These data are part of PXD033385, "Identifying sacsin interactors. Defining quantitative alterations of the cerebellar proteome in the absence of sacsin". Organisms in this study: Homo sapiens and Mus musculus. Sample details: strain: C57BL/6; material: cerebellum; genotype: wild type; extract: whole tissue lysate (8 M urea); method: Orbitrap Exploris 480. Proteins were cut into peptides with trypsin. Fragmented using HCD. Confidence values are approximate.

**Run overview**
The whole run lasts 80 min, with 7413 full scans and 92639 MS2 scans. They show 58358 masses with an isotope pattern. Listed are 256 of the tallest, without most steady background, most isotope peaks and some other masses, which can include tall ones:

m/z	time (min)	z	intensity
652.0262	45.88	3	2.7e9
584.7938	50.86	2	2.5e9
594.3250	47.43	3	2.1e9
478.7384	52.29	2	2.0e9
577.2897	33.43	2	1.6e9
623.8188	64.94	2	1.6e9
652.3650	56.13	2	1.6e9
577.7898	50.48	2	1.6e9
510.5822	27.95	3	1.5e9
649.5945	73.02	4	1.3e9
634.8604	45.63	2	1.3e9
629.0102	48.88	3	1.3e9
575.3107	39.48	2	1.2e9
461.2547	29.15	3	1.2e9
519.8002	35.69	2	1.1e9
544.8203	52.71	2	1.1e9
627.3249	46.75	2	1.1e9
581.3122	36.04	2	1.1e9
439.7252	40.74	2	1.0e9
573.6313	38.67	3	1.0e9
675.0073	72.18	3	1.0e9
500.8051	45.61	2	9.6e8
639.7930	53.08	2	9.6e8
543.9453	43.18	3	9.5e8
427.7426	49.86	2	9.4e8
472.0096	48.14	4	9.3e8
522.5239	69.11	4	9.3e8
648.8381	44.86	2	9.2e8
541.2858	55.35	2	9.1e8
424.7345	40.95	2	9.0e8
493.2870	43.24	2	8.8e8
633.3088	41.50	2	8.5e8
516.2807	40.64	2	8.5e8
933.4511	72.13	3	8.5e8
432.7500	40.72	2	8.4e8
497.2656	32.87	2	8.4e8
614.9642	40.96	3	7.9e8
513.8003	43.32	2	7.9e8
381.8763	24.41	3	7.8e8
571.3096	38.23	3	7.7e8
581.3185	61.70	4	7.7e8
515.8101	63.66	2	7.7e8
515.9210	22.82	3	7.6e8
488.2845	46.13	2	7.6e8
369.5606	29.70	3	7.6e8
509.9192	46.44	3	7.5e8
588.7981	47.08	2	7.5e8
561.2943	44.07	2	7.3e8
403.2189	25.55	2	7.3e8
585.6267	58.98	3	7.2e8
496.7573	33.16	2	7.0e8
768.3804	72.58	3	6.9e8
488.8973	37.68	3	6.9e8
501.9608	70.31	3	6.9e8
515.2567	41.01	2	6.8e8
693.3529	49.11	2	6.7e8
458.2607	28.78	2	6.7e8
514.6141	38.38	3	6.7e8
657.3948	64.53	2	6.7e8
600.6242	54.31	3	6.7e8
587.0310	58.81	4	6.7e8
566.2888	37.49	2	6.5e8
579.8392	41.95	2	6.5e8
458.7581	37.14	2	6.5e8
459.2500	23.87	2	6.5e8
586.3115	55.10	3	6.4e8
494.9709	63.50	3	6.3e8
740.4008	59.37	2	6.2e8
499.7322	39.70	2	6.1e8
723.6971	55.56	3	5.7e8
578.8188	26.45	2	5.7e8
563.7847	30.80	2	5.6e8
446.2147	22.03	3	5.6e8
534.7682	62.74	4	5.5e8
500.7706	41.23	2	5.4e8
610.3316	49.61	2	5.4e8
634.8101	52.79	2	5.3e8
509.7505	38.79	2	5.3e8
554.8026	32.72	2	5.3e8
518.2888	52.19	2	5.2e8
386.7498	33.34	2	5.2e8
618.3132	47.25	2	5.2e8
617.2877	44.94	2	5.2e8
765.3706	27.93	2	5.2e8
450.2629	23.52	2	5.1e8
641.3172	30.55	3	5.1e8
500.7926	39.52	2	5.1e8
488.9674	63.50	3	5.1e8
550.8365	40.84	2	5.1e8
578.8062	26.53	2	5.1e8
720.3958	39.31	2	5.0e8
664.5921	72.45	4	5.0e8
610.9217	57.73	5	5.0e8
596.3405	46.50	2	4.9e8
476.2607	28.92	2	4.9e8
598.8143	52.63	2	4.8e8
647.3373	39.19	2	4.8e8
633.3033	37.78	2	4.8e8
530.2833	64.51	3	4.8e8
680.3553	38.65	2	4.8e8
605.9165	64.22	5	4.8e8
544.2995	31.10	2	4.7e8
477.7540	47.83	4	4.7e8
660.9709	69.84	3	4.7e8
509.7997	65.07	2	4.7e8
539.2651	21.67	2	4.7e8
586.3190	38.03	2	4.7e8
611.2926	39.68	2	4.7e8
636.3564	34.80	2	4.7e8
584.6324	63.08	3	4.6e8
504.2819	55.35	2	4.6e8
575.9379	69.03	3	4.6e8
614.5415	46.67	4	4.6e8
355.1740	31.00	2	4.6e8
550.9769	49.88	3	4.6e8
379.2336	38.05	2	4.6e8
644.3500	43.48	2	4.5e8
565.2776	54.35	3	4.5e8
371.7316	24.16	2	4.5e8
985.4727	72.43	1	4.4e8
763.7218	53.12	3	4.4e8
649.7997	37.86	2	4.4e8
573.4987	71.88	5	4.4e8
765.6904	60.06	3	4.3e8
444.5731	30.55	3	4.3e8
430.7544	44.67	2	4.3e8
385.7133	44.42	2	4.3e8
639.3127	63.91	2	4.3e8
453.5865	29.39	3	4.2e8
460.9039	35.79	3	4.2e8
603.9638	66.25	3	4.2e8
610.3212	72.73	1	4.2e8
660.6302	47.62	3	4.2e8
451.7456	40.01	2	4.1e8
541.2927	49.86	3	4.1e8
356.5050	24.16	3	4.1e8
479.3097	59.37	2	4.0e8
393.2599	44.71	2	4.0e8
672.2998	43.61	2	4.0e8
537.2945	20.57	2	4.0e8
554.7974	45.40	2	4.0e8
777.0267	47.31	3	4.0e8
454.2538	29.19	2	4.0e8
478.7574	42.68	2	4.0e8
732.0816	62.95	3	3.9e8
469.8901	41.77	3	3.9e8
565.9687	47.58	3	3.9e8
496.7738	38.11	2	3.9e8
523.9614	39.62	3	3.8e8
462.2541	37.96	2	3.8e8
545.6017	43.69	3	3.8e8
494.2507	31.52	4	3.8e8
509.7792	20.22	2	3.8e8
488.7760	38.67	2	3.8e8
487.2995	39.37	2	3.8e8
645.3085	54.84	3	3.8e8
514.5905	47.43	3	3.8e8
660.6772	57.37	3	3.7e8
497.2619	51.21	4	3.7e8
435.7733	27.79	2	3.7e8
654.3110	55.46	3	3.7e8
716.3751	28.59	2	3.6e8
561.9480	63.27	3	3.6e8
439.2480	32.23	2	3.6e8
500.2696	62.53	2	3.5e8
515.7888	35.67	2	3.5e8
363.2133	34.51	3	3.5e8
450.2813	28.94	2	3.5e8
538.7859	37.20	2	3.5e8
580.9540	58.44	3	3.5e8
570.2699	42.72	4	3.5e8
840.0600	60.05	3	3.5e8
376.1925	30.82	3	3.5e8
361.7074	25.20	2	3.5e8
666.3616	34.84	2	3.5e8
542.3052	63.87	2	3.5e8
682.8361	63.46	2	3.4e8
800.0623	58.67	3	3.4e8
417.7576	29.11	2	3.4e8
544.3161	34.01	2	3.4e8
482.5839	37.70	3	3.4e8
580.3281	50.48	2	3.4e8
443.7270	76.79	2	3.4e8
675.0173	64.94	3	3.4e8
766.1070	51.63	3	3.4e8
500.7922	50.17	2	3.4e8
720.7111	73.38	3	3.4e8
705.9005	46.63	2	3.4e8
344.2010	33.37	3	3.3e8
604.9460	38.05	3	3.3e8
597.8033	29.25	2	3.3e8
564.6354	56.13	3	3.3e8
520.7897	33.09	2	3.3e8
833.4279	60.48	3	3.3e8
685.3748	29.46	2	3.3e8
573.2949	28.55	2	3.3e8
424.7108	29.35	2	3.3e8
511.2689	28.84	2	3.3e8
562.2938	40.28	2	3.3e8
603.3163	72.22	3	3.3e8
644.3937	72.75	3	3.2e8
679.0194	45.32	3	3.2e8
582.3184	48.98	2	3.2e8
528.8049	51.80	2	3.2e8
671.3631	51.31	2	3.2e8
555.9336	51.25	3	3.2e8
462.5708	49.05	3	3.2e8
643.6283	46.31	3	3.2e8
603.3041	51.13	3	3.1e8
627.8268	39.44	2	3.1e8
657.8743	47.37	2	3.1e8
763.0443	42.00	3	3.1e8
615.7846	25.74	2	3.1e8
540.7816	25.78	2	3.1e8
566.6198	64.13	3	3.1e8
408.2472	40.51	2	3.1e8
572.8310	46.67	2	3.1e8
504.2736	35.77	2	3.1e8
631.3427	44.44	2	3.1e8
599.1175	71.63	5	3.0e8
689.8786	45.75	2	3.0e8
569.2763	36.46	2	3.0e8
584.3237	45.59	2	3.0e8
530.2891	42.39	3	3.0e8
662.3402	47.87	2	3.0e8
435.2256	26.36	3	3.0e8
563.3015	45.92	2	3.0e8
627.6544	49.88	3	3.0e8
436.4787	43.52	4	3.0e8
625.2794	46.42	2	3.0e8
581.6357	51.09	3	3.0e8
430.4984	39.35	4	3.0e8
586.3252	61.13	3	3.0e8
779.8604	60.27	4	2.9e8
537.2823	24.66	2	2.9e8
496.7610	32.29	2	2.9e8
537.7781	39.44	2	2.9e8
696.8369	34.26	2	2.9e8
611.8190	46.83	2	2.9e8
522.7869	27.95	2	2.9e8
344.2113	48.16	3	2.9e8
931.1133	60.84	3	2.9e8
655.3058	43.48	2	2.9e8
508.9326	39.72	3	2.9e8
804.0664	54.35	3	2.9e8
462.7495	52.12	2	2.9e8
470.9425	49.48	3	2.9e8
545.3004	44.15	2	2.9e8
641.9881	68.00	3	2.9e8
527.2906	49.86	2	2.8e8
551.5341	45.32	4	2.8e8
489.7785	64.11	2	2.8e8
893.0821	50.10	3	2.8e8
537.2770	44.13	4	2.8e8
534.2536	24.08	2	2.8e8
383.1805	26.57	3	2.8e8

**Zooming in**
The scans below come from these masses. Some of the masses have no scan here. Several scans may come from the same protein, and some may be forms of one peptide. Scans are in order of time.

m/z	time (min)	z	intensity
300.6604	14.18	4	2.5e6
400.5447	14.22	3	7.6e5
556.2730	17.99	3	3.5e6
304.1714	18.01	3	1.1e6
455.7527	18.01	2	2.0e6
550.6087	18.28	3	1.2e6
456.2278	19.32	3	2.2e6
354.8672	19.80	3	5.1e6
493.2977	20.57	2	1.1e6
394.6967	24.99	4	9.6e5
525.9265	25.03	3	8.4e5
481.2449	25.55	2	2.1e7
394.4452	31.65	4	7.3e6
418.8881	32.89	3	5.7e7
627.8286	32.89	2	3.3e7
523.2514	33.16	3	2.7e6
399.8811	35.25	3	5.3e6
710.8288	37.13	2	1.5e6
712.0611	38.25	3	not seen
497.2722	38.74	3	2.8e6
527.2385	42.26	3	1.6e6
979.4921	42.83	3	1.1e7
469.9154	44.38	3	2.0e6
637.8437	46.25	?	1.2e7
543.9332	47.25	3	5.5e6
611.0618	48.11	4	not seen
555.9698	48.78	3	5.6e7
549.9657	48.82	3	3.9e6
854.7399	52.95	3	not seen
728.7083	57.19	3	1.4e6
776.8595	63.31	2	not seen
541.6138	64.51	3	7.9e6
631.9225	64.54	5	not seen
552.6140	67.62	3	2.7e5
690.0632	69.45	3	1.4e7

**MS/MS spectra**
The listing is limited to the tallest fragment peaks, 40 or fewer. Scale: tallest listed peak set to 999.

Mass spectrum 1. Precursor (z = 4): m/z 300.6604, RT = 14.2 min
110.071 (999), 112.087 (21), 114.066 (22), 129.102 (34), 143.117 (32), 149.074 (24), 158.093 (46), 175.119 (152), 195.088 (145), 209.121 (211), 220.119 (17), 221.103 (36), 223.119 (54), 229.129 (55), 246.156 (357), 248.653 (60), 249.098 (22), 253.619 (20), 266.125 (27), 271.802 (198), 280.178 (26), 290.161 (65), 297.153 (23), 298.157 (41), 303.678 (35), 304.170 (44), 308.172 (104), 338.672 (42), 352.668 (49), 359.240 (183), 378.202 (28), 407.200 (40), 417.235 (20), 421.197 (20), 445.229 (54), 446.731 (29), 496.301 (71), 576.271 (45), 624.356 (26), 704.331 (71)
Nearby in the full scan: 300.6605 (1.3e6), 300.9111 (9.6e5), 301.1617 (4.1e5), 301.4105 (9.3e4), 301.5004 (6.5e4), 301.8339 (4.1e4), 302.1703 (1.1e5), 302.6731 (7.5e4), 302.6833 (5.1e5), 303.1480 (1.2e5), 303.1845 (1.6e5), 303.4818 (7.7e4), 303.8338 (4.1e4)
Candidate: HGIHMQHIAR
P(correct): 99%
Peak labels:
ion	m/z
imm(H)	110.071
y_2	246.156
y_3	359.240
y_1	175.119
b_2	195.088
b_3	308.172
y_4	496.301
b_6	704.331
b_3-H2O	290.161
y_4++	248.653
y_2-NH3	229.129
b_4	445.229
b_4++	223.119
b_6++	352.668
y_1-NH3	158.093
b_5	576.271
y_5-NH3++	304.170
y_7+++	298.157
y_7++	446.731
y_6++	378.202
QH internal	266.125
y_5	624.356
a_3	280.178
imm(R-NH3)	112.087
a_4	417.235
b_7++	421.197

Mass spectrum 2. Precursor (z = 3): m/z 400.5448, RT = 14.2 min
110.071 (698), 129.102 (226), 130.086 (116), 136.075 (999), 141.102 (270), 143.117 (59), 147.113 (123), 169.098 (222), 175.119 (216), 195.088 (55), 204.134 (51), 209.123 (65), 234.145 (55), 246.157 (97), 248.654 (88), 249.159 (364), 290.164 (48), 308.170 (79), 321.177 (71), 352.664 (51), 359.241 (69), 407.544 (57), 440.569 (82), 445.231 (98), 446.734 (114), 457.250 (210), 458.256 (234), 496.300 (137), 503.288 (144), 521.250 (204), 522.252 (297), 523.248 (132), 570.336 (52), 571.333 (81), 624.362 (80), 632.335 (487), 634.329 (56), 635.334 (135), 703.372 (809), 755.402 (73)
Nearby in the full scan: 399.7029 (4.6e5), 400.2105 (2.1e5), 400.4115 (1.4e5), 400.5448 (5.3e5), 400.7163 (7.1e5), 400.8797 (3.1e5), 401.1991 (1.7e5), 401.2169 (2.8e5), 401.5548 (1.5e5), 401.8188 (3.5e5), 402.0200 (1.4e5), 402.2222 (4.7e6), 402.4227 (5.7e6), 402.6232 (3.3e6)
Same neutral mass as scan 1, at another charge and at about the same time. The peaks in common include scan 1's b_4, y_1, y_2, y_3, y_4, y_4++, y_5 and y_7++.
Candidate: HGIHMQHIAR
P(correct): 99%
Peak labels:
ion	m/z
imm(H)	110.071
y_1	175.119
y_4	496.300
y_7++	446.734
b_4	445.231
y_2	246.157
y_4++	248.654
y_5	624.362
b_3	308.170
y_6	755.402
y_3	359.241
b_2	195.088
b_3-H2O	290.164

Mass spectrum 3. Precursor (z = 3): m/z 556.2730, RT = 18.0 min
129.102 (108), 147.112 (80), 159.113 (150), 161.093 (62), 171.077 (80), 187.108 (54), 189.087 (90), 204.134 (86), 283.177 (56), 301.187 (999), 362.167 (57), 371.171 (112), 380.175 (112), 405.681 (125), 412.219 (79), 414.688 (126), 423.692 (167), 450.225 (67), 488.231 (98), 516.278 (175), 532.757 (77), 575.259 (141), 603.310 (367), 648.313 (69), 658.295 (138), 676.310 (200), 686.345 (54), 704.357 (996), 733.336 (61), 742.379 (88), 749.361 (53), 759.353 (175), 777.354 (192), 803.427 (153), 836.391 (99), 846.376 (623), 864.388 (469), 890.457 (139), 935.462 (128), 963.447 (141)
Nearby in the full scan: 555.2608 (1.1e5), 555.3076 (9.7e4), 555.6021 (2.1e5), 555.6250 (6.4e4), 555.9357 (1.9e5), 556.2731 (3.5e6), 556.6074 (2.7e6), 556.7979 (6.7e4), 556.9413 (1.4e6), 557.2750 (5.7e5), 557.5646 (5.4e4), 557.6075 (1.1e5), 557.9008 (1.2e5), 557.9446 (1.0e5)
Candidate: ERAMSTTSVTSSQPGK
P(correct): 99%
Peak labels:
ion	m/z
y_3	301.187
y_7	704.357
b_8-H2O	846.376
b_8	864.388
y_6	603.310
b_6	676.310
b_7	777.354
b_7-H2O	759.353
y_5	516.278
b_8-H2O++	423.692
y_8	803.427
b_5	575.259
b_9	963.447
y_9	890.457
b_6-H2O	658.295
a_9	935.462
b_7-H2O++	380.175
y_1-H2O	129.102
a_8	836.391
b_4	488.231
ST internal	189.087
y_2	204.134
y_1	147.112
ST-H2O internal	171.077
y_4-NH3	412.219
b_10++	532.757
a_6	648.313
ST-CO internal	161.093
y_3-H2O	283.177
y_2-NH3	187.108
y_7-H2O	686.345
a_7	749.361

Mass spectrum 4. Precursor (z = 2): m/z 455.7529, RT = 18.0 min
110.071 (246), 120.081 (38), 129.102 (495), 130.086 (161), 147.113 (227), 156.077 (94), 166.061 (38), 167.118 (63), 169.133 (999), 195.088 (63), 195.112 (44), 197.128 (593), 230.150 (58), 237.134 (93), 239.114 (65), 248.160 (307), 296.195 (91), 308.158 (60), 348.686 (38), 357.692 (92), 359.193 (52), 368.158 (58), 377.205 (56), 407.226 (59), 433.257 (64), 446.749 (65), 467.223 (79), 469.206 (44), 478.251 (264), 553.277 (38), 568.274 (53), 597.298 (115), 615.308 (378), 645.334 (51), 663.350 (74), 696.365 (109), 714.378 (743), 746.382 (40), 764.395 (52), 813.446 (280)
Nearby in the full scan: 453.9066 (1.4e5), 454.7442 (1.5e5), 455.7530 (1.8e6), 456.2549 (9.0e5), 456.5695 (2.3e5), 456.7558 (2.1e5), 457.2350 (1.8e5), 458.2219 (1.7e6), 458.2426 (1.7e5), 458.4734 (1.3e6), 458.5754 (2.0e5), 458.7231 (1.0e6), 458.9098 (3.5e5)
Candidate: PVVHTETK
P(correct): 99%
Peak labels:
ion	m/z
a_2	169.133
y_6	714.378
b_2	197.128
y_1-H2O	129.102
y_5	615.308
y_2	248.160
y_7	813.446
y_4	478.251
imm(H)	110.071
y_1	147.113
y_1-NH3	130.086
y_5-H2O	597.298
y_6-H2O	696.365
VH internal	237.134
y_6++	357.692
b_3	296.195
VHTE internal	467.223
b_6	663.350
HT internal	239.114
precursor-H2O++	446.749
b_4	433.257
y_5++	308.158
y_7++	407.226
y_2-H2O	230.150
HTE internal	368.158
y_3	377.205
y_3-H2O	359.193
b_7	764.395
b_6-H2O	645.334
HTET internal	469.206
b_7-H2O	746.382
y_6-H2O++	348.686

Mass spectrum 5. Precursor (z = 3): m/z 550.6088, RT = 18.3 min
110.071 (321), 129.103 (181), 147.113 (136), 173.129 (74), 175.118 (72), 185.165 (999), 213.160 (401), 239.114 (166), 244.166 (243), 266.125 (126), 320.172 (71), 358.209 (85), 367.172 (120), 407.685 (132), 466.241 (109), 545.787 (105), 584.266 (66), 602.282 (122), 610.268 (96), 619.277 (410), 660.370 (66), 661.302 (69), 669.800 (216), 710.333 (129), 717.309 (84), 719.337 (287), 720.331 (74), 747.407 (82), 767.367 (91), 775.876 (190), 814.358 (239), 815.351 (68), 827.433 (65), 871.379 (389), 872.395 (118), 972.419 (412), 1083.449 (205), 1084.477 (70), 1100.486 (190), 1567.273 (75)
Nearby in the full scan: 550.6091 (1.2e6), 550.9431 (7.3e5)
Candidate: VLVTHQTGPDEDNPK
P(correct): 99%
Peak labels:
ion	m/z
a_2	185.165
y_9	972.419
y_11++	619.277
b_2	213.160
y_8	871.379
imm(H)	110.071
y_13++	719.337
y_2	244.166
y_7	814.358
y_12++	669.800
y_10-NH3	1083.449
y_10	1100.486
y_14++	775.876
y_1-H2O	129.103
TH internal	239.114
y_1	147.113
y_7++	407.685
y_13-H2O++	710.333
HQ internal	266.125
y_5	602.282
THQ internal	367.172
VTHQ internal	466.241
y_11-H2O++	610.268
y_14-NH3++	767.367
y_3	358.209
y_6	717.309
y_5-H2O	584.266

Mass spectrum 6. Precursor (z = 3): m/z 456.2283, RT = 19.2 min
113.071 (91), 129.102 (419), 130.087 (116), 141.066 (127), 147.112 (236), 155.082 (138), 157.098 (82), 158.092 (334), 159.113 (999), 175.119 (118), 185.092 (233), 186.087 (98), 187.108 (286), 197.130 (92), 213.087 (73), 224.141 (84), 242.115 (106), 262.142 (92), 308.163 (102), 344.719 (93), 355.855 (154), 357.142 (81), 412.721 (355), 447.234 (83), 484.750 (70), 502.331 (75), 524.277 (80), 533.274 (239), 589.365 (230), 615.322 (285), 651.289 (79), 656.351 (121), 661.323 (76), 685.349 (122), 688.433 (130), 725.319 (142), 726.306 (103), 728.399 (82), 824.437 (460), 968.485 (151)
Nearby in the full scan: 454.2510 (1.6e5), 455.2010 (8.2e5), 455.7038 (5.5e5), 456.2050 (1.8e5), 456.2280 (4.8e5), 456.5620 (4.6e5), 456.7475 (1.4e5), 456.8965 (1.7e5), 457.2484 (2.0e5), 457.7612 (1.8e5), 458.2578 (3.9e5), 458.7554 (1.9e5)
Candidate: SVDPGSPASHSGLR
P(correct): 90%
Peak labels:
ion	m/z
a_2	159.113
y_8	824.437
y_8++	412.721
y_1-NH3	158.092
b_2	187.108
y_11++	533.274
SP internal	185.092
y_11+++	355.855
y_10	968.485
PG internal	155.082
y_6	656.351
y_1	175.119
PGS internal	242.115
y_9-H2O++	447.234
SP-CO internal	157.098
DPGS internal	357.142
y_11-H2O++	524.277
DP internal	213.087
y_10++	484.750

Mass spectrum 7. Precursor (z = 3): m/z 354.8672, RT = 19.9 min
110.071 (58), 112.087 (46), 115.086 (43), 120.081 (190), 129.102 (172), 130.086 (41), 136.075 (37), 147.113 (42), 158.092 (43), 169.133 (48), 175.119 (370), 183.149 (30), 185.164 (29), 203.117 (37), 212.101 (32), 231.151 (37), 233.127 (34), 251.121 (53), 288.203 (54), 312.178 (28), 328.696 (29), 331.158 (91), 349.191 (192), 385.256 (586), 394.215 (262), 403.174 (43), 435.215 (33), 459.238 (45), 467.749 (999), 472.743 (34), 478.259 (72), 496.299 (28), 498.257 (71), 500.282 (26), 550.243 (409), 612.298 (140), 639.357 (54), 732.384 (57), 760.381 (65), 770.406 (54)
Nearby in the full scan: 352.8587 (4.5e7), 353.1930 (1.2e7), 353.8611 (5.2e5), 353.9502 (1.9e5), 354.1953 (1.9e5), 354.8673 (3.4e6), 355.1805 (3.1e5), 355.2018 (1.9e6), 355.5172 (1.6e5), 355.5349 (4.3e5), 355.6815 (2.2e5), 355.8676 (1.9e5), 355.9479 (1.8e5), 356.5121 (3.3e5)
Candidate: KFMRDPIR
P(correct): 99%
Peak labels:
ion	m/z
y_7++	467.749
y_3	385.256
FMRD internal	550.243
y_1	175.119
y_6++	394.215
precursor-NH3+++	349.191
imm(F)	120.081
b_5-NH3++	331.158
y_2	288.203
y_5-NH3	639.357
imm(R-NH3)	112.087
y_7-NH3++	459.238
y_1-NH3	158.092
MRD internal	403.174
FMR internal	435.215
y_5++	328.696
y_4	500.282

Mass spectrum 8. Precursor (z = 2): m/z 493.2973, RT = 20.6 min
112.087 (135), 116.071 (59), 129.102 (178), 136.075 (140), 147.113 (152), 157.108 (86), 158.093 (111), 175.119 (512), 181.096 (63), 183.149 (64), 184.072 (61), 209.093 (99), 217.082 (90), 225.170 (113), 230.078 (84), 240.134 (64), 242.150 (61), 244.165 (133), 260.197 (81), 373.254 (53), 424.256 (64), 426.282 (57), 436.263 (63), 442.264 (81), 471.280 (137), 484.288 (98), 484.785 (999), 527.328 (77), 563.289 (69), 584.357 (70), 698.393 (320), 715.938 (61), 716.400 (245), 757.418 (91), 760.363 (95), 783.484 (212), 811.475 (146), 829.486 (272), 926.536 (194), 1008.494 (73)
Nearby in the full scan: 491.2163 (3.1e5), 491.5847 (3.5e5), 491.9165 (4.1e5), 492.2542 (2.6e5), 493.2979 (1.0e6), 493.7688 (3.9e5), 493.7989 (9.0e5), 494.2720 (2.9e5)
Candidate: RLGVTGNIR
P(correct): 99%
Peak labels:
ion	m/z
precursor-NH3++	484.785
y_1	175.119
b_7	698.393
y_8	829.486
y_7	716.400
a_8	783.484
b_8	811.475
imm(R-NH3)	112.087
y_1-NH3	158.093
precursor-H2O++	484.288
y_1-H2O	157.108
b_5	527.328
b_6	584.357
b_4	426.282

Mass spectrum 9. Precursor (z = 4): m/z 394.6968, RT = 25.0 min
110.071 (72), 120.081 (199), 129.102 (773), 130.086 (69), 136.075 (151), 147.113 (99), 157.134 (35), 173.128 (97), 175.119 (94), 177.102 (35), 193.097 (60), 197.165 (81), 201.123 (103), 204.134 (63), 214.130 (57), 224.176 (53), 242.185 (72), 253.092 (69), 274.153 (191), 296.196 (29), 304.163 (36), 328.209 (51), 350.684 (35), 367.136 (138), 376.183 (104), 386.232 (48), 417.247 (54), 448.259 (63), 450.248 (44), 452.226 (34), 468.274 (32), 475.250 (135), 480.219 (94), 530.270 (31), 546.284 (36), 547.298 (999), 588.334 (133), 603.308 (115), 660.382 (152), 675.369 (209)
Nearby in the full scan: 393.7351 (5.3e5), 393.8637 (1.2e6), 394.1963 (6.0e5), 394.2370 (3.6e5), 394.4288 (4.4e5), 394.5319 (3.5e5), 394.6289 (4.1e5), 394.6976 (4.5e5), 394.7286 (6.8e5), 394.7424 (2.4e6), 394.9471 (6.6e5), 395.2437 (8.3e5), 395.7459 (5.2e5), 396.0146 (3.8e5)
Candidate: RGPQGYGFNLHSDK
P(correct): 60%
Peak labels:
ion	m/z
y_1-H2O	129.102
imm(F)	120.081
imm(Y)	136.075
y_1	147.113
b_9-H2O++	480.219
imm(H)	110.071
y_1-NH3	130.086
b_2	214.130
Probably co-isolated: LSIVGDGK, 2+, precursor 394.73. Ions: b_2 201.123, y_2 204.134, y_4 376.183, y_5 475.250, y_6 588.334, y_7 675.369

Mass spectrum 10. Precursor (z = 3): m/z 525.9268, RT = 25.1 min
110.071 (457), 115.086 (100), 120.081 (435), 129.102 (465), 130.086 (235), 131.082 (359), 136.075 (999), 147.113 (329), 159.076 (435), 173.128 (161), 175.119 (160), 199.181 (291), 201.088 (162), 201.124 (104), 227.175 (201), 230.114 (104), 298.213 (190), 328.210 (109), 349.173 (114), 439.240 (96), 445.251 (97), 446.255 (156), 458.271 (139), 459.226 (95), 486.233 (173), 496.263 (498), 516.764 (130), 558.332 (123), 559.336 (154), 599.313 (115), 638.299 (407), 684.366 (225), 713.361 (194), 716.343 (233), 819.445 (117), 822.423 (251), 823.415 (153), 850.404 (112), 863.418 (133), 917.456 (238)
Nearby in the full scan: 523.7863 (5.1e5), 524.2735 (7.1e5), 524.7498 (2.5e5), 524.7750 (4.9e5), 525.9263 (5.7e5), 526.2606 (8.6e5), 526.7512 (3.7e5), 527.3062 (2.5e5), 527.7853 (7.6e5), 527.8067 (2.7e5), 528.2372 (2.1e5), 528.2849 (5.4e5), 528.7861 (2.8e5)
Candidate: RGPQGYGFNLHSDK
P(correct): 99%
Peak labels:
ion	m/z
imm(Y)	136.075
b_5	496.263
y_1-H2O	129.102
imm(H)	110.071
imm(F)	120.081
y_1	147.113
y_8	917.456
y_1-NH3	130.086
b_7	716.343
y_6	713.361
y_4	486.233
b_8	863.418
y_5	599.313
y_3	349.173
b_4	439.240
y_8++	459.226

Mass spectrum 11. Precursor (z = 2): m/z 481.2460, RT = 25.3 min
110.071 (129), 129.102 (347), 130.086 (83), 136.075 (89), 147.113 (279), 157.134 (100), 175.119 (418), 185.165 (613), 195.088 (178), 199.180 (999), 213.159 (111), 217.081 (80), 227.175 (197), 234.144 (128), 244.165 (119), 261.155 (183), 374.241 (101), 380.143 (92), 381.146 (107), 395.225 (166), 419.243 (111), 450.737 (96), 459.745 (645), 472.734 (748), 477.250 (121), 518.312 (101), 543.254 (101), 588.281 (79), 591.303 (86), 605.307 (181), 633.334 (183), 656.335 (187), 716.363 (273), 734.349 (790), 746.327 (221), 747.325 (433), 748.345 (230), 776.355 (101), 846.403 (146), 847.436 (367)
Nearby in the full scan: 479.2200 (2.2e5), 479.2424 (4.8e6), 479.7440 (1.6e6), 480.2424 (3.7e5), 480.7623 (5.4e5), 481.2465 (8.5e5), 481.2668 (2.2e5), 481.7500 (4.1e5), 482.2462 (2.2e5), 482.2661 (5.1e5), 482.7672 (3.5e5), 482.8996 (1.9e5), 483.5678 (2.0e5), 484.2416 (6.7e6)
Candidate: no peptide assigned

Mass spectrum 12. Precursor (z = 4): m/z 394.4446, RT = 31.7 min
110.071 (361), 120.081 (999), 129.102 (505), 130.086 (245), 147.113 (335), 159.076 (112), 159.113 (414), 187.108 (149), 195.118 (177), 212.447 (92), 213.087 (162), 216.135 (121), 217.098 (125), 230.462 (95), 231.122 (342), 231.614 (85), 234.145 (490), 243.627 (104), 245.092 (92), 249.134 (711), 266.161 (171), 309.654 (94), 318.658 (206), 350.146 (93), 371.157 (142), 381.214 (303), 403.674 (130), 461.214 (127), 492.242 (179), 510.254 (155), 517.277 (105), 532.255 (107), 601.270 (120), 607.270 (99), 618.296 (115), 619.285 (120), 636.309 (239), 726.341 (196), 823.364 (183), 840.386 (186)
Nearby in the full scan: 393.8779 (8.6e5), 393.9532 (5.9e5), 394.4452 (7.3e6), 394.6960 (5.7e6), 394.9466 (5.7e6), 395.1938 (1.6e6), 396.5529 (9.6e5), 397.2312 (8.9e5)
Candidate: KHPDASVNFS[-18.0106]EFSK
P(correct): 85%
Lower-ranked matches: KHPDASVNFSE[-18.0106]FSK (prob. 5%)
The peaks do not settle the modification site.
Peak labels (first sequence):
ion	m/z
imm(F)	120.081
b_2-NH3	249.134
y_1-H2O	129.102
y_2	234.145
SV-CO internal	159.113
imm(H)	110.071
y_1	147.113
y_3	381.214
y_1-NH3	130.086
b_6	636.309
b_6++	318.658
y_6	726.341
y_7	840.386
y_7-NH3	823.364
y_4-H2O	492.242
b_2	266.161
PD internal	213.087
y_4	510.254
SV internal	187.108
PDAS internal	371.157
b_4-NH3	461.214
FS[-18.0106] internal	217.098
y_2-H2O	216.135
b_6-NH3	619.285
b_6-H2O	618.296
AS internal	159.076
b_5-NH3	532.255
b_6-H2O++	309.654
HPD internal	350.146

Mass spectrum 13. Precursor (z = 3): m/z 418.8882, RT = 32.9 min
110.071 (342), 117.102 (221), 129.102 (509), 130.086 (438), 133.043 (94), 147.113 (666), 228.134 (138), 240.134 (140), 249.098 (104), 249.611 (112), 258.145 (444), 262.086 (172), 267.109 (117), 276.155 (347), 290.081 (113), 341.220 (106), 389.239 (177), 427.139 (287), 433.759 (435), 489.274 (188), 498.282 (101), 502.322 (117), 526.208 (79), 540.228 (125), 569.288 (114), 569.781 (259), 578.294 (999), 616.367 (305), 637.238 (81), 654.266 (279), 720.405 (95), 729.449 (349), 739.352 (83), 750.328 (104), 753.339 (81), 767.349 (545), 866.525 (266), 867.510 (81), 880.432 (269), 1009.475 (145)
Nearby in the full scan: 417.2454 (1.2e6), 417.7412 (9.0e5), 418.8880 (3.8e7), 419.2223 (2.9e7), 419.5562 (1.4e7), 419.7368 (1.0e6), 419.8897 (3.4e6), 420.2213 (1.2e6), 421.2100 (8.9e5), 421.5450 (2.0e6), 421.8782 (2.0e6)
Candidate: VC[+57.0215]EHLNLLEK
P(correct): 99%
Peak labels:
ion	m/z
y_9++	578.294
y_1	147.113
y_1-H2O	129.102
y_2-H2O	258.145
y_1-NH3	130.086
y_7++	433.759
y_6	729.449
y_2	276.155
imm(H)	110.071
y_5	616.367
C[+57.0215]EH internal	427.139
y_9-NH3++	569.781
y_8-H2O++	489.274
y_3	389.239
C[+57.0215]E-CO internal	262.086
LN internal	228.134
EH internal	267.109
y_4	502.322
y_9-H2O++	569.288
C[+57.0215]E internal	290.081
LNL internal	341.220
EH-H2O internal	249.098
y_8++	498.282
imm(C(cam))	133.043
b_6	753.339
b_4	526.208

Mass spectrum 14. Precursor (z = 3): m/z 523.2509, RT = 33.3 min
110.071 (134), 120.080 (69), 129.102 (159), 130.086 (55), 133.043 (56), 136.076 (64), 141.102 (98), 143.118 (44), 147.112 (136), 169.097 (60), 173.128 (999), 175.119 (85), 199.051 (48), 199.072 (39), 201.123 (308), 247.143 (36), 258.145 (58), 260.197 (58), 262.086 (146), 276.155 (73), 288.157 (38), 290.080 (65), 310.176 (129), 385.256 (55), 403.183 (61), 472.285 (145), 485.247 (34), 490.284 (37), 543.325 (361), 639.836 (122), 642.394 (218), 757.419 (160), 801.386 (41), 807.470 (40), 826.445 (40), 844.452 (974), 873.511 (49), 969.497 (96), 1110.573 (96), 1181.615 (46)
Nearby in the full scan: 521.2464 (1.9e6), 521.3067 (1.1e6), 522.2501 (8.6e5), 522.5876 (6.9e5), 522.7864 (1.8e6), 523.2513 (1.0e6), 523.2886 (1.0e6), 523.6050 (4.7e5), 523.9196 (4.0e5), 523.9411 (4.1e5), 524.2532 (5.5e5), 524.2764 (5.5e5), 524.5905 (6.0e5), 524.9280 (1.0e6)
Candidate: C[+57.0215]EPASTDLRIDYK
P(correct): 99%
Peak labels:
ion	m/z
y_1-H2O	129.102
a_2	262.086
y_1	147.112
y_2	310.176
y_11++	639.836
y_9	1110.573
b_2	290.080
imm(Y)	136.076
a_1	133.043
y_1-NH3	130.086
y_10	1181.615
y_6	807.470
Probably co-isolated: SISDVASPIR, 2+, precursor 522.79. Ions: y_1 175.119, b_2 201.123, b_3 288.157, y_3 385.256, b_4 403.183, y_4 472.285, y_5 543.325, y_6 642.394, y_7 757.419, y_8 844.452

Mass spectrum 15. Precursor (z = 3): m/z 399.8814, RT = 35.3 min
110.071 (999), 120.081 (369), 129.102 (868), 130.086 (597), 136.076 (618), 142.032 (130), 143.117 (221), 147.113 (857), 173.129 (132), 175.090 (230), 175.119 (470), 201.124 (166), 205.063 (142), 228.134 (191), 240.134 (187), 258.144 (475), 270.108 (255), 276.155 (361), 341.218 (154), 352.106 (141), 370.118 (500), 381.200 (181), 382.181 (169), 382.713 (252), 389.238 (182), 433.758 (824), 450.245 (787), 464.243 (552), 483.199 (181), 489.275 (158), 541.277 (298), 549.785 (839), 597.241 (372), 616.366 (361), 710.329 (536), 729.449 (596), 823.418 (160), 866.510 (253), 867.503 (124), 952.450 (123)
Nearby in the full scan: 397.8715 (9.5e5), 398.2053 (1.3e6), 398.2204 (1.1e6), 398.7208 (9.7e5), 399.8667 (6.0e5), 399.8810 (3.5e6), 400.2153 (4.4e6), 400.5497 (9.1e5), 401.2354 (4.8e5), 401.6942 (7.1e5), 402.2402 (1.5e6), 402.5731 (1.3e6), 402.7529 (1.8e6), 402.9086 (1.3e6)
Compared with scan 13, the neutral mass is about 57.02 Da lighter. The peaks in common include that scan's y_1, y_2, y_3, y_5, y_6 and y_7++. Moved by the same mass, divided by the ion's charge: that scan's y_9++ to 549.785.
Candidate: VCEHLNLLEK
P(correct): 99%
Peak labels:
ion	m/z
imm(H)	110.071
y_1-H2O	129.102
y_1	147.113
y_9++	549.785
y_7++	433.758
y_1-NH3	130.086
y_6	729.449
CEH internal	370.118
y_2-H2O	258.144
y_2	276.155
y_5	616.366
y_7	866.510
a_2	175.090
LN internal	228.134
y_3	389.238
CEHL internal	483.199
y_8-H2O++	489.275
LNL internal	341.218
CEH-H2O internal	352.106

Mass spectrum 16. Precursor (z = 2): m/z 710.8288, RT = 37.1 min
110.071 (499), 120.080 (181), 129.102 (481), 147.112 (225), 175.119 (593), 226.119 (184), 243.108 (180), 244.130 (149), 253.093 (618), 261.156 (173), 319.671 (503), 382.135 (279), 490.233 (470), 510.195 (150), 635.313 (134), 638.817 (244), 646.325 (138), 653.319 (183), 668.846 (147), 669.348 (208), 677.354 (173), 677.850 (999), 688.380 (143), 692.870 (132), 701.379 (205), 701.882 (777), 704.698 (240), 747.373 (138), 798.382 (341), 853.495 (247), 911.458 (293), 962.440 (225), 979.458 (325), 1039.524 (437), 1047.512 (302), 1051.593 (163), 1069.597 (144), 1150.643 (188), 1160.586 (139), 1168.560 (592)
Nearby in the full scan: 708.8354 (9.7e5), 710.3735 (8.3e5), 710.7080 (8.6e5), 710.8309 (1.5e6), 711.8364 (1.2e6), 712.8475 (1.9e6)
Candidate: DHEQLYIMSER
P(correct): 99%
Peak labels:
ion	m/z
b_2	253.093
y_1	175.119
y_9	1168.560
imm(H)	110.071
y_8	1039.524
y_6	798.382
y_7	911.458
b_3	382.135
y_10++	653.319
b_4	510.195
y_5	635.313

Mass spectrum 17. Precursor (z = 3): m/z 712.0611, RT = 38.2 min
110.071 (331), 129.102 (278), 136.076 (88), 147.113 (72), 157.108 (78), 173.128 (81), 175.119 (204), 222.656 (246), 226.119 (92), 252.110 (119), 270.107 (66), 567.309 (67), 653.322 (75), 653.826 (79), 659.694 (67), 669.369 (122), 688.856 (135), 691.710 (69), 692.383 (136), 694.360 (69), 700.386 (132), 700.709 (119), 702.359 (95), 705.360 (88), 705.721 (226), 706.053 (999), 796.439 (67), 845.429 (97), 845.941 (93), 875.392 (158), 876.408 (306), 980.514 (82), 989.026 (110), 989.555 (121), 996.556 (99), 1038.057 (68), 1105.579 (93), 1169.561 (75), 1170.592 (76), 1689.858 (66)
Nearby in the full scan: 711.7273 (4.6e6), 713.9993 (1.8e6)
Candidate: RLFLHESIHNEVVDRLR isolated at M+1
P(correct): 90%
Peak labels:
ion	m/z
precursor-NH3+++	706.053
imm(H)	110.071
y_3++	222.656
precursor-H2O+++	705.721
y_1	175.119
b_11++	688.856
y_11++	669.369
HN internal	252.110
y_16++	989.026
b_8	996.556
b_14++	845.429
y_16-NH3++	980.514
y_1-H2O	157.108
y_16+++	659.694
b_9++	567.309
b_6	796.439
b_14	1689.858

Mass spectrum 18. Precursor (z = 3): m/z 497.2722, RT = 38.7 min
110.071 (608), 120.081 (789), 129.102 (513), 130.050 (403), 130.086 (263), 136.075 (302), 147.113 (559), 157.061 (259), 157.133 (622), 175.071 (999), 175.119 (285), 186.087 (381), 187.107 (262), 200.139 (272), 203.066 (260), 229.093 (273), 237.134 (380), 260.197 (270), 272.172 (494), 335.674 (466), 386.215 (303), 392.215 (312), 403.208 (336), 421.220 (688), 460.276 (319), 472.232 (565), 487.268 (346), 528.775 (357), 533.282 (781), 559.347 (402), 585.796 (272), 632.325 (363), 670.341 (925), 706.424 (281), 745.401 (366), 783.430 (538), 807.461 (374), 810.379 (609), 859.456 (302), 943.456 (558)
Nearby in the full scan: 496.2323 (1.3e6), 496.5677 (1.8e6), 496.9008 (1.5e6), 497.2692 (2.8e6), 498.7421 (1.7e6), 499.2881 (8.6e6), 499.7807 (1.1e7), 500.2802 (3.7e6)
Candidate: HVPSPLNLEEVQK
P(correct): 99%
Peak labels:
ion	m/z
b_4	421.220
imm(H)	110.071
y_1	147.113
y_1-H2O	129.102
b_2	237.134
b_7	745.401
y_5	632.325
b_4-H2O	403.208
y_7	859.456
y_1-NH3	130.086
Probably co-isolated: DSNNLC[+57.0215]LHFNPR, 3+, precursor 496.23. Ions: y_1 175.119, b_2 203.066, y_2 272.172, y_3 386.215, y_4 533.282, y_5 670.341, y_6 783.430, y_7 943.456

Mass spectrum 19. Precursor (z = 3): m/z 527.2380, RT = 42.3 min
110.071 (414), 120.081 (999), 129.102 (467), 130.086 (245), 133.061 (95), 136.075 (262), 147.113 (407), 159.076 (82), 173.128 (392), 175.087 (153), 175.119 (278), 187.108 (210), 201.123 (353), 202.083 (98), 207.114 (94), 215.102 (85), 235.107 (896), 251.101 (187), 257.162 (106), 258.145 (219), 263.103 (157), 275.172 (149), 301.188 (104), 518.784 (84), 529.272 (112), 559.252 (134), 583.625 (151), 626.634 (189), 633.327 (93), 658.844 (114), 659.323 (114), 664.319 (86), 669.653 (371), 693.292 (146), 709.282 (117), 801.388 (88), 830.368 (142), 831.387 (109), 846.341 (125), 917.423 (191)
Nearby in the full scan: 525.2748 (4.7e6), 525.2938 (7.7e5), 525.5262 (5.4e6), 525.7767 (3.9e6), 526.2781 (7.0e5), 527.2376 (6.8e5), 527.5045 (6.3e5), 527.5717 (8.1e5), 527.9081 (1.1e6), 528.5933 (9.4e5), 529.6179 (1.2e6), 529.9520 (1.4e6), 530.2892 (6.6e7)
Candidate: DFTVSALHGDM[+15.9949]DQK
P(correct): 25%
Lower-ranked matches: DFTVSALH[+15.9949]GDMDQK (prob. 15%)
The peaks do not settle the modification site.
Peak labels (first sequence):
ion	m/z
imm(F)	120.081
a_2	235.107
y_1-H2O	129.102
imm(H)	110.071
y_1	147.113
TV-CO internal	173.128
TV internal	201.123
y_1-NH3	130.086
y_2-NH3	258.145
VS internal	187.108
b_2	263.103
y_2	275.172
y_10++	559.252
y_7	846.341
y_6	709.282
y_2-H2O	257.162
SA internal	159.076

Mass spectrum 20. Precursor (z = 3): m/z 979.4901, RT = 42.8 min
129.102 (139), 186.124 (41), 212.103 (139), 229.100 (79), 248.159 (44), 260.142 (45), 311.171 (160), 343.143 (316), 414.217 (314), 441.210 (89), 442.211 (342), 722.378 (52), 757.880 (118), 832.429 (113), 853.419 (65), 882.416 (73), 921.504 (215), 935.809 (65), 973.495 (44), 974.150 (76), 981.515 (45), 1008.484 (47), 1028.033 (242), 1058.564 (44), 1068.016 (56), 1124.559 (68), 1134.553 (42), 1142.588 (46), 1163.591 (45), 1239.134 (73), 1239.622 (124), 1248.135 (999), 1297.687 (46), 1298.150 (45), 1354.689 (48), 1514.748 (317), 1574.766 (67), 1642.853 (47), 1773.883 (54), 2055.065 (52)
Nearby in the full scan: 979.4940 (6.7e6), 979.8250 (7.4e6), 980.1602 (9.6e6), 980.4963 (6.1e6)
Candidate: MPNVPNTQPAIMKPTEEHPAYTQITK
P(correct): 90%
Peak labels:
ion	m/z
y_22++	1248.135
b_4	442.211
y_13	1514.748
b_3	343.143
a_4	414.217
y_18++	1028.033
y_8	921.504
PNV internal	311.171
PN internal	212.103
y_1-H2O	129.102
y_22-NH3++	1239.622
y_13++	757.880
PNTQ internal	441.210
b_2	229.100
y_22-H2O++	1239.134
b_8	882.416
y_25+++	935.809
y_15	1773.883
y_18	2055.065
y_24++	1354.689
b_18++	1008.484
y_14	1642.853
y_20++	1142.588
MK internal	260.142
b_11	1163.591
y_9	1058.564
y_2	248.159
precursor-H2O+++	973.495

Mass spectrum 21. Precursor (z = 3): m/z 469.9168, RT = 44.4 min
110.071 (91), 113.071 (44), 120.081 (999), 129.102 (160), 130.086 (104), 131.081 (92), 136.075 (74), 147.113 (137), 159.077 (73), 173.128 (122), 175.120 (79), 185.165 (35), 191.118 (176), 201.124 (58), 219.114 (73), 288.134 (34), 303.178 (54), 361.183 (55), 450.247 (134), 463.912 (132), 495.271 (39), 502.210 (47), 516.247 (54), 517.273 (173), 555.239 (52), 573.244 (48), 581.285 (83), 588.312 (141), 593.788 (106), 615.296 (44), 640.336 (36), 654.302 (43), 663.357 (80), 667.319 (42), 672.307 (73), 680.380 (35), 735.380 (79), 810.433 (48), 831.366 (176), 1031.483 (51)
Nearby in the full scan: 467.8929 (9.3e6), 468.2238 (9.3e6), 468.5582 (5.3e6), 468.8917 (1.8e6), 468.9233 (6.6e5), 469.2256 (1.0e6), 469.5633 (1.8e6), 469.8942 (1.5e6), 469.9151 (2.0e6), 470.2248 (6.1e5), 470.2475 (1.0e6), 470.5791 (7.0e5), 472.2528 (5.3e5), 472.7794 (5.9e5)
Candidate: QAVRGPAFMFGAR
P(correct): 99%
Peak labels:
ion	m/z
imm(F)	120.081
AF-CO internal	191.118
y_4	450.247
precursor-H2O+++	463.912
y_5	581.285
b_7-NH3	663.357
y_1	175.120
AF internal	219.114
y_3	303.178
b_8-NH3	810.433
b_5-NH3	495.271
y_12++	640.336
b_7	680.380

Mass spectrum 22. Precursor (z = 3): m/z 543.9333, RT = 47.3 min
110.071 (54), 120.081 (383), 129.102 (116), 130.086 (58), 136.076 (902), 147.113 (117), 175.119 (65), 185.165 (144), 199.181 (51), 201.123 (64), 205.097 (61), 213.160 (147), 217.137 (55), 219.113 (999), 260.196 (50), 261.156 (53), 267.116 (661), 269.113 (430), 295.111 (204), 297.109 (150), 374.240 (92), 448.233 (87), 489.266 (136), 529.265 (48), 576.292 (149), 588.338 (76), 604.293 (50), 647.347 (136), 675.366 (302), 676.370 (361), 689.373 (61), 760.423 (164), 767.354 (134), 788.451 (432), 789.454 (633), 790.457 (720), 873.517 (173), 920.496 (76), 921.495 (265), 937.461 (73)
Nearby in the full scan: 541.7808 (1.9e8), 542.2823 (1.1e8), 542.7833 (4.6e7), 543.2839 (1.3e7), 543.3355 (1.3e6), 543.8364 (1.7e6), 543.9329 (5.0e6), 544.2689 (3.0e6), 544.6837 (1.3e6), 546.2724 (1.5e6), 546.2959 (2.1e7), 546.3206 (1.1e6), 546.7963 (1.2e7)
Candidate: [+42.0106]-SGPTTDTPAAIQIC[+57.0215]R
P(correct): 50%
Lower-ranked matches: SGPDVETPSAIQIC[+57.0215]R (prob. 40%)
Different peptides fit this precursor.
Peak labels (first sequence):
ion	m/z
y_4	576.292
y_3	448.233
y_1	175.119
y_5	689.373
Probably co-isolated: FGIYDIDNK, 2+, precursor 542.77. Ions: y_1 147.113, b_2 205.097, y_2 261.156, y_4 489.266, y_5 604.293, y_6 767.354, y_8 937.461

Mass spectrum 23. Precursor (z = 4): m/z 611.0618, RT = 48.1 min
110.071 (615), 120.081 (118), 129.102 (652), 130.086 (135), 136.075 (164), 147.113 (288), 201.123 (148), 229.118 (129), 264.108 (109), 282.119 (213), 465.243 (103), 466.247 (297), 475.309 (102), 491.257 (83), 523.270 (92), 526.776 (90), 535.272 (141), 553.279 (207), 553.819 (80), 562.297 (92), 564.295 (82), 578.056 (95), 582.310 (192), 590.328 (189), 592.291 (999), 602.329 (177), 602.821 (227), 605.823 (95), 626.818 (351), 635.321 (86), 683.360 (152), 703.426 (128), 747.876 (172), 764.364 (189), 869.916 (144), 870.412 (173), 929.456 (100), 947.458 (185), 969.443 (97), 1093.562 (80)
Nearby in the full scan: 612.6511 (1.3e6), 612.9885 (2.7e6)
Candidate: ERLASLSSHAAELEEDLDTARK
P(correct): 90%
Peak labels:
ion	m/z
y_1-H2O	129.102
imm(H)	110.071
b_12++	626.818
y_1	147.113
y_5	590.328
b_16++ iso1	870.412
b_14++	747.876
b_13++	683.360
b_16++	869.916
y_1-NH3	130.086
b_11++	562.297
b_10++	526.776
b_9++	491.257

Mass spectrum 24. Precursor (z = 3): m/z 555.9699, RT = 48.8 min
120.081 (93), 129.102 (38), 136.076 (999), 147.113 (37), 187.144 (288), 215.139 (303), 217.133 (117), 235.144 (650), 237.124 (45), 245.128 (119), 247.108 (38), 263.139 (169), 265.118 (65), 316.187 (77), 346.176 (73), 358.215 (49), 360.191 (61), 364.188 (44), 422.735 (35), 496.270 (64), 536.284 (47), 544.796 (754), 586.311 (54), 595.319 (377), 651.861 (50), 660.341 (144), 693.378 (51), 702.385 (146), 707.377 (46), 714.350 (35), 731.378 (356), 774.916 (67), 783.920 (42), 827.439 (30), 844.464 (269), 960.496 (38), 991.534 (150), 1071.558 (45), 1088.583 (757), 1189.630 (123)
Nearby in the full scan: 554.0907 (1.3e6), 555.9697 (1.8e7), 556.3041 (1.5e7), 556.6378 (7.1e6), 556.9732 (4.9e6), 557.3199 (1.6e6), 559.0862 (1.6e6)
Candidate: VYTLTPFLANNREK
P(correct): 99%
Peak labels:
ion	m/z
imm(Y)	136.076
y_9	1088.583
y_9++	544.796
a_2	235.144
y_10++	595.319
y_6	731.378
TL internal	215.139
TL-CO internal	187.144
y_7	844.464
b_2	263.139
y_8	991.534
y_12++	702.385
y_5	660.341
y_10	1189.630
b_2-H2O	245.128
imm(F)	120.081
TLT internal	316.187
b_3-H2O	346.176
y_13-H2O++	774.916
YT internal	265.118
y_8++	496.270
y_10-H2O++	586.311
y_12-H2O++	693.378
y_11++	651.861
PFL internal	358.215
y_9-NH3++	536.284
YT-CO internal	237.124
y_9-NH3	1071.558
b_3	364.188
y_13++	783.920
YT-H2O internal	247.108
y_1-H2O	129.102
y_1	147.113
y_6-NH3	714.350
y_7++	422.735
y_7-NH3	827.439

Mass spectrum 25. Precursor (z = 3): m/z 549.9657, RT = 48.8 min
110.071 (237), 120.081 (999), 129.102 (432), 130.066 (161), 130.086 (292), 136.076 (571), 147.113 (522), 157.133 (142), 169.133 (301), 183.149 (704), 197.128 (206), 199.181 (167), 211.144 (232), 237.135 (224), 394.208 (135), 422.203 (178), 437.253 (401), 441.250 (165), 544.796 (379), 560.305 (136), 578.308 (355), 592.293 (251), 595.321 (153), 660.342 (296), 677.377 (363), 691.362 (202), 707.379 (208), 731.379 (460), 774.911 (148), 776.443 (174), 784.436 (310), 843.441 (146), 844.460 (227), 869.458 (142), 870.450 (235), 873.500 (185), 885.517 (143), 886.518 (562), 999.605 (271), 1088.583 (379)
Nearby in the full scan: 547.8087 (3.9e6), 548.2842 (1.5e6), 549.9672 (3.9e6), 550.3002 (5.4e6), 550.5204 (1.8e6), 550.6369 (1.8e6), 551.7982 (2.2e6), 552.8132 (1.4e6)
Against scan 24, the neutral mass is about 18.01 Da lighter. Shared peaks include scan 24's y_1, y_5, y_6, y_7, y_9, y_9++ and y_10++. Moved by the same mass, divided by the ion's charge: that scan's y_13++ to 774.911.
Candidate: VYT[-18.0106]LTPFLANNREK
P(correct): 85%
Peak labels:
ion	m/z
imm(F)	120.081
imm(Y)	136.076
y_1	147.113
y_6	731.379
y_1-H2O	129.102
y_9++	544.796
y_9	1088.583
T[-18.0106]L-CO internal	169.133
y_5	660.342
y_1-NH3	130.086
y_7	844.460
T[-18.0106]L internal	197.128
b_4-H2O	441.250
y_2-NH3++	130.066
y_10++	595.321
y_13++	774.911
b_5	560.305

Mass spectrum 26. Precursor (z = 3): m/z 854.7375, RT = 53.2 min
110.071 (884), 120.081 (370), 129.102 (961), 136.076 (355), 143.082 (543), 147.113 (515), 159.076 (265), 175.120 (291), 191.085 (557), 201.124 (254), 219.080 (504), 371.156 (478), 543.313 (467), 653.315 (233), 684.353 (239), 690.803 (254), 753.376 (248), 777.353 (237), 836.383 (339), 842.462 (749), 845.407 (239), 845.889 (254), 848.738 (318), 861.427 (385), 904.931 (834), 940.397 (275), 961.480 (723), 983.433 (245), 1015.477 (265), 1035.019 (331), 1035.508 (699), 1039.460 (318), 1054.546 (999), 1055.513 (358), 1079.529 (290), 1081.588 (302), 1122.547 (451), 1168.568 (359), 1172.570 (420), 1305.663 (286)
Candidate: SMTSSFLSSSEIHNPDPTTPLGEK
P(correct): 90%
Peak labels:
ion	m/z
y_10	1054.546
y_1-H2O	129.102
imm(H)	110.071
y_17++	904.931
y_8	842.462
y_18++	961.480
a_2	191.085
y_1	147.113
b_2	219.080
y_5	543.313
y_22++	1172.570
y_16++	861.427
imm(F)	120.081
y_11	1168.568
y_19++	1035.019
precursor-H2O+++	848.738
y_12	1305.663
LS internal	201.124
y_12++	653.315

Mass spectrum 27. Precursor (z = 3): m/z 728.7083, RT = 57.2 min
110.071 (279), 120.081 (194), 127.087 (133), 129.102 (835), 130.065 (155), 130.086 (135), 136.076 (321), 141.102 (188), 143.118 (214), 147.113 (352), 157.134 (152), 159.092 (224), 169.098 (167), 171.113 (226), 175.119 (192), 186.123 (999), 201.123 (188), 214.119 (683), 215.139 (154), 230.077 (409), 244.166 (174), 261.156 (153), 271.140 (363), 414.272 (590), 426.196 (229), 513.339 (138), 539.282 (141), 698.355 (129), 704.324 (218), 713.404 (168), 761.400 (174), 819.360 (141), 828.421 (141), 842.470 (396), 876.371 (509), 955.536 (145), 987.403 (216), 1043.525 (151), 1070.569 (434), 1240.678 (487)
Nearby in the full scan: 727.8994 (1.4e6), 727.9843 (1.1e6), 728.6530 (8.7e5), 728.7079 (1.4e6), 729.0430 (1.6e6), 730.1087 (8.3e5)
Candidate: VAEQTFIKDDYLETISSPK
P(correct): 45%
Lower-ranked matches: VAEQTFIKDDYLETLSSPK (prob. 45%)
I/L variants: identical fragment masses.
Peak labels (first sequence):
ion	m/z
y_1-H2O	129.102
y_1	147.113
imm(Y)	136.076
b_2	171.113
a_2	143.118
imm(F)	120.081
y_7	761.400
y_2	244.166
y_14++	828.421
y_1-NH3	130.086
y_12++	698.355

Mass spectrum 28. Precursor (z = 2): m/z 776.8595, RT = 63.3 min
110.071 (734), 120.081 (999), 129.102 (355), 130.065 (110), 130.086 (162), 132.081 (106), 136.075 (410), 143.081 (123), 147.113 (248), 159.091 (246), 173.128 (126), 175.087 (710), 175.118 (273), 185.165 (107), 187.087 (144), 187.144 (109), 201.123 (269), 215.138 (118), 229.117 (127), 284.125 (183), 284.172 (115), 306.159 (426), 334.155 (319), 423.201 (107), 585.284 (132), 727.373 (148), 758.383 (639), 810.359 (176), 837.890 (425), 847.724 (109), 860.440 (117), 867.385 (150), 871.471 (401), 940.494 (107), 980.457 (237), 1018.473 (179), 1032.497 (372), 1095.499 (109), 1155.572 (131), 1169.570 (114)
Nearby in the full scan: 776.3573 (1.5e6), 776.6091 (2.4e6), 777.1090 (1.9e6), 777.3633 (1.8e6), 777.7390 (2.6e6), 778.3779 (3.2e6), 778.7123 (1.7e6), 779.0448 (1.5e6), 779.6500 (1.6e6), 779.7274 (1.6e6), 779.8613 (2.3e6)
Candidate: unidentified

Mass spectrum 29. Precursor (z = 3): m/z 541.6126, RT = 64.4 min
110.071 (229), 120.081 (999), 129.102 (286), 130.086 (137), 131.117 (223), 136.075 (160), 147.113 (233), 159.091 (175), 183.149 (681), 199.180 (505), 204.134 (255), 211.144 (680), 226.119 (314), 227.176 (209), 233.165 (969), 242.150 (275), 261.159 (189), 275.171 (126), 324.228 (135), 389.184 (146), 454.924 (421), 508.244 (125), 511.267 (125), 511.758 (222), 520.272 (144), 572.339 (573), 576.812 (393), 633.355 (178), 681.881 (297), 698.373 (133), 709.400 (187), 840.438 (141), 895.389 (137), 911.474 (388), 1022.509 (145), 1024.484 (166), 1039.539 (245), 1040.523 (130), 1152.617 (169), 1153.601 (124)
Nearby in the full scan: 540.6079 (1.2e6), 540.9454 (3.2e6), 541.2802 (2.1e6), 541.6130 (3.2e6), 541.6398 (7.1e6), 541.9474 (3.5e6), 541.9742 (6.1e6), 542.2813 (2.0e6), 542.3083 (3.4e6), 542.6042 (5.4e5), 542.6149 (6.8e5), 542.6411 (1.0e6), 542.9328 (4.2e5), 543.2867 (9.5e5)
Candidate: ILPQYLSNWTMEK
P(correct): 90%
Peak labels:
ion	m/z
a_2	199.180
y_1-H2O	129.102
y_1	147.113
b_2	227.176
imm(W)	159.091
imm(Y)	136.075
y_3-H2O	389.184
y_1-NH3	130.086
b_3	324.228
y_4	508.244
Probably co-isolated: LFPLIQAMHPSLAGK, 3+, precursor 541.64. Ions: y_2 204.134, b_2 261.159, y_3 275.171, y_6 572.339, y_7 709.400, y_8 840.438, y_9 911.474, y_10 1039.539, y_11 1152.617

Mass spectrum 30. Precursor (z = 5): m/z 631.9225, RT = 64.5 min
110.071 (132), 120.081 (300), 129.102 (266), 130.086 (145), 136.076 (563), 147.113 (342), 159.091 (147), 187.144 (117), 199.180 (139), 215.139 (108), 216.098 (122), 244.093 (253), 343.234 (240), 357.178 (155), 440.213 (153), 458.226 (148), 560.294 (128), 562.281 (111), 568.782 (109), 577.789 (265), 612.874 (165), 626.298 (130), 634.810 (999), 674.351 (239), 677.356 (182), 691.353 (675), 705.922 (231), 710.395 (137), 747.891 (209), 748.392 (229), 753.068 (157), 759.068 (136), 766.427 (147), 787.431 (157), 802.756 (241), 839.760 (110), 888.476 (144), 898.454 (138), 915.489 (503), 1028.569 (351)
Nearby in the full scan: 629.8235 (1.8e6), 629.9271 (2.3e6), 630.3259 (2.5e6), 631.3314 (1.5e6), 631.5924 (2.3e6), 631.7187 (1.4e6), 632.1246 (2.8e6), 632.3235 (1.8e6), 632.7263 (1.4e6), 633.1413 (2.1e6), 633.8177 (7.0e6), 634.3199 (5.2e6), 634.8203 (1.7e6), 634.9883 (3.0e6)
Candidate: NELTYQMEQDHNLQSVLQERELLPVK isolated at M+1
P(correct): 85%
Peak labels:
ion	m/z
imm(Y)	136.076
y_1	147.113
y_1-H2O	129.102
b_2	244.093
y_20+++	802.756
y_3	343.234
y_12++	705.922
y_10++	612.874
b_3	357.178
b_4-H2O	440.213
b_4	458.226
y_1-NH3	130.086
y_19+++	759.068
imm(H)	110.071
a_2	216.098

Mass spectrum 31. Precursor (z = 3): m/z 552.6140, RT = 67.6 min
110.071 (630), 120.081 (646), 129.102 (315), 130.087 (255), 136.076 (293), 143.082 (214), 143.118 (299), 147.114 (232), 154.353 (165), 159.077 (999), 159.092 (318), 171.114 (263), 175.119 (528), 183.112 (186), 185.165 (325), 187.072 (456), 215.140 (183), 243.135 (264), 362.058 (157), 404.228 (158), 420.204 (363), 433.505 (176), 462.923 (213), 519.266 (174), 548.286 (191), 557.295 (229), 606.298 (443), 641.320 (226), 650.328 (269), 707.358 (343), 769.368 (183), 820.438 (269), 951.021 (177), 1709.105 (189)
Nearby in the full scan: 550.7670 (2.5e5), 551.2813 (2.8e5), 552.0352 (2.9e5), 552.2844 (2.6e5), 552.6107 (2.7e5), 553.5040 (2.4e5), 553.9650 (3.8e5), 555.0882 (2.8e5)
Candidate: DAGLWHGVLTSVMNR
P(correct): 99%
Peak labels:
ion	m/z
a_2	159.077
imm(H)	110.071
y_1	175.119
b_2	187.072
y_5	606.298
y_3	420.204
y_6	707.358
imm(W)	159.092
GL-CO internal	143.118
y_11++	650.328
y_7	820.438
GL internal	171.114
y_10++	557.295
y_11-H2O++	641.320
y_10-H2O++	548.286
LT internal	215.140
y_4	519.266

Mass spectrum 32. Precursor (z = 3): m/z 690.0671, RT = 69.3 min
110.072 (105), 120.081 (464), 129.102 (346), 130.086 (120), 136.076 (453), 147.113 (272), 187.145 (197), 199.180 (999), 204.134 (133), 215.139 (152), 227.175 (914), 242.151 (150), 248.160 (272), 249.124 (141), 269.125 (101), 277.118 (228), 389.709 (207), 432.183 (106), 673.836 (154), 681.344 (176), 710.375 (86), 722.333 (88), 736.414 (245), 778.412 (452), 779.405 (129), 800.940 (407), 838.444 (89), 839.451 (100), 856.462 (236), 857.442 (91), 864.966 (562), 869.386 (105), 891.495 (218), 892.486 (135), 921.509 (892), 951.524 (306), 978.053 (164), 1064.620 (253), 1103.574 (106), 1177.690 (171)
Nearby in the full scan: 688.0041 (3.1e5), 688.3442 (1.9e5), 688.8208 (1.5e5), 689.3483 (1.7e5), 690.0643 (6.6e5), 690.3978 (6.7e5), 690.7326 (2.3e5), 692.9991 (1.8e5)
Candidate: LLLQEVRLPDLPGNYVTK
P(correct): 99%
Peak labels:
ion	m/z
a_2	199.180
b_2	227.175
y_16++	921.509
y_15++	864.966
imm(Y)	136.076
y_7	778.412
y_14++	800.940
y_1-H2O	129.102
y_2	248.160
y_1	147.113
y_13++	736.414
y_15-NH3++	856.462
y_8	891.495
y_7++	389.709
b_10	1177.690
y_17++	978.053
LQ internal	242.151
y_1-NH3	130.086
y_10	1103.574
PGN internal	269.125

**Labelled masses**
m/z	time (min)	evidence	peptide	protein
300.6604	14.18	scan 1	HGIHMQHIAR	Acp1
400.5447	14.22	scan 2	HGIHMQHIAR	Acp1
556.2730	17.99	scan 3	ERAMSTTSVTSSQPGK	Dbnl
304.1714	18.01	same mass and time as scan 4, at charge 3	PVVHTETK	Epb41l3
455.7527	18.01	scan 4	PVVHTETK	Epb41l3
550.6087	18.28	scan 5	VLVTHQTGPDEDNPK	Plxna4
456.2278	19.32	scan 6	SVDPGSPASHSGLR	Nherf2
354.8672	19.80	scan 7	KFMRDPIR	Eif4a2 (or a close relative)
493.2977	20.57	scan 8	RLGVTGNIR	Prkcd
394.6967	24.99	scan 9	RGPQGYGFNLHSDK (uncertain)	Nherf2, if the peptide is right
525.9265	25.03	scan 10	RGPQGYGFNLHSDK	Nherf2
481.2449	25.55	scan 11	unassigned	-
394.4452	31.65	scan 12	KHPDASVNFS[-18.0106]EFSK (site uncertain)	Hmgb1
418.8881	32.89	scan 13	VC[+57.0215]EHLNLLEK	Epb41l3 (or a close relative)
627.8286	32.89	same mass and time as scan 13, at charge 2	VC[+57.0215]EHLNLLEK	Epb41l3 (or a close relative)
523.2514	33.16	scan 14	C[+57.0215]EPASTDLRIDYK	Sgip1
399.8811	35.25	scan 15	VCEHLNLLEK	Epb41l3 (or a close relative)
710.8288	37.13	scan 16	DHEQLYIMSER	Plxna4
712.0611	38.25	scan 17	RLFLHESIHNEVVDRLR isolated at M+1	Aldh7a1
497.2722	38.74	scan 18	HVPSPLNLEEVQK	Sgip1
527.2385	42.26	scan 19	DFTVSALHGDM[+15.9949]DQK (only a guess)	Eif4a2, if the peptide is right
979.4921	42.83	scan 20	MPNVPNTQPAIMKPTEEHPAYTQITK	Scamp1
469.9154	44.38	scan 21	QAVRGPAFMFGAR	Trpc3
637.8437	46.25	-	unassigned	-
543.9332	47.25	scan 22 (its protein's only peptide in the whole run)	[+42.0106]-SGPTTDTPAAIQIC[+57.0215]R (uncertain)	Acot7 (or a close relative), if the peptide is right (rests on one peptide)
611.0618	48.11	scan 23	ERLASLSSHAAELEEDLDTARK	Ppfia1
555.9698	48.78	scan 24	VYTLTPFLANNREK	Arrb1
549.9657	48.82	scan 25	VYT[-18.0106]LTPFLANNREK	Arrb1
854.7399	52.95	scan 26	SMTSSFLSSSEIHNPDPTTPLGEK	Rtn3
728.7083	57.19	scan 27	VAEQTFIKDDYLETISSPK (I or L uncertain)	Sgip1
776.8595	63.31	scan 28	unassigned	-
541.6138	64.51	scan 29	ILPQYLSNWTMEK	Aifm1
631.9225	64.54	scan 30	NELTYQMEQDHNLQSVLQERELLPVK isolated at M+1	Dhx9
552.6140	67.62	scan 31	DAGLWHGVLTSVMNR	Dip2a
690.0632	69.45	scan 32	LLLQEVRLPDLPGNYVTK	Pzp

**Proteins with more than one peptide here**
- Scans 4, 13 and 15: 2 peptides of Band 4.1-like protein 3 (Epb41l3, Q9WV92). These scans cover residues 147-156 and 818-825 of its 929 residues. 1 of the peptides could also come from a close relative.
- Scans 5 and 16: 2 peptides of Plexin-A4 (Plxna4, Q80UG2). These scans cover residues 79-93 and 489-499 of its 1893 residues.
- Scans 6 and 10: 2 peptides of Na(+)/H(+) exchange regulatory cofactor NHE-RF2 (Nherf2, Q9JHL1). These scans cover residues 156-169 and 178-191 of its 337 residues. Scan 9 may belong here too.
- Scans 14, 18 and 27: 3 peptides of SH3-containing GRB2-like protein 3-interacting protein 1 (Sgip1, Q8VD37). These scans cover residues 368-380, 382-400 and 674-686 of its 806 residues.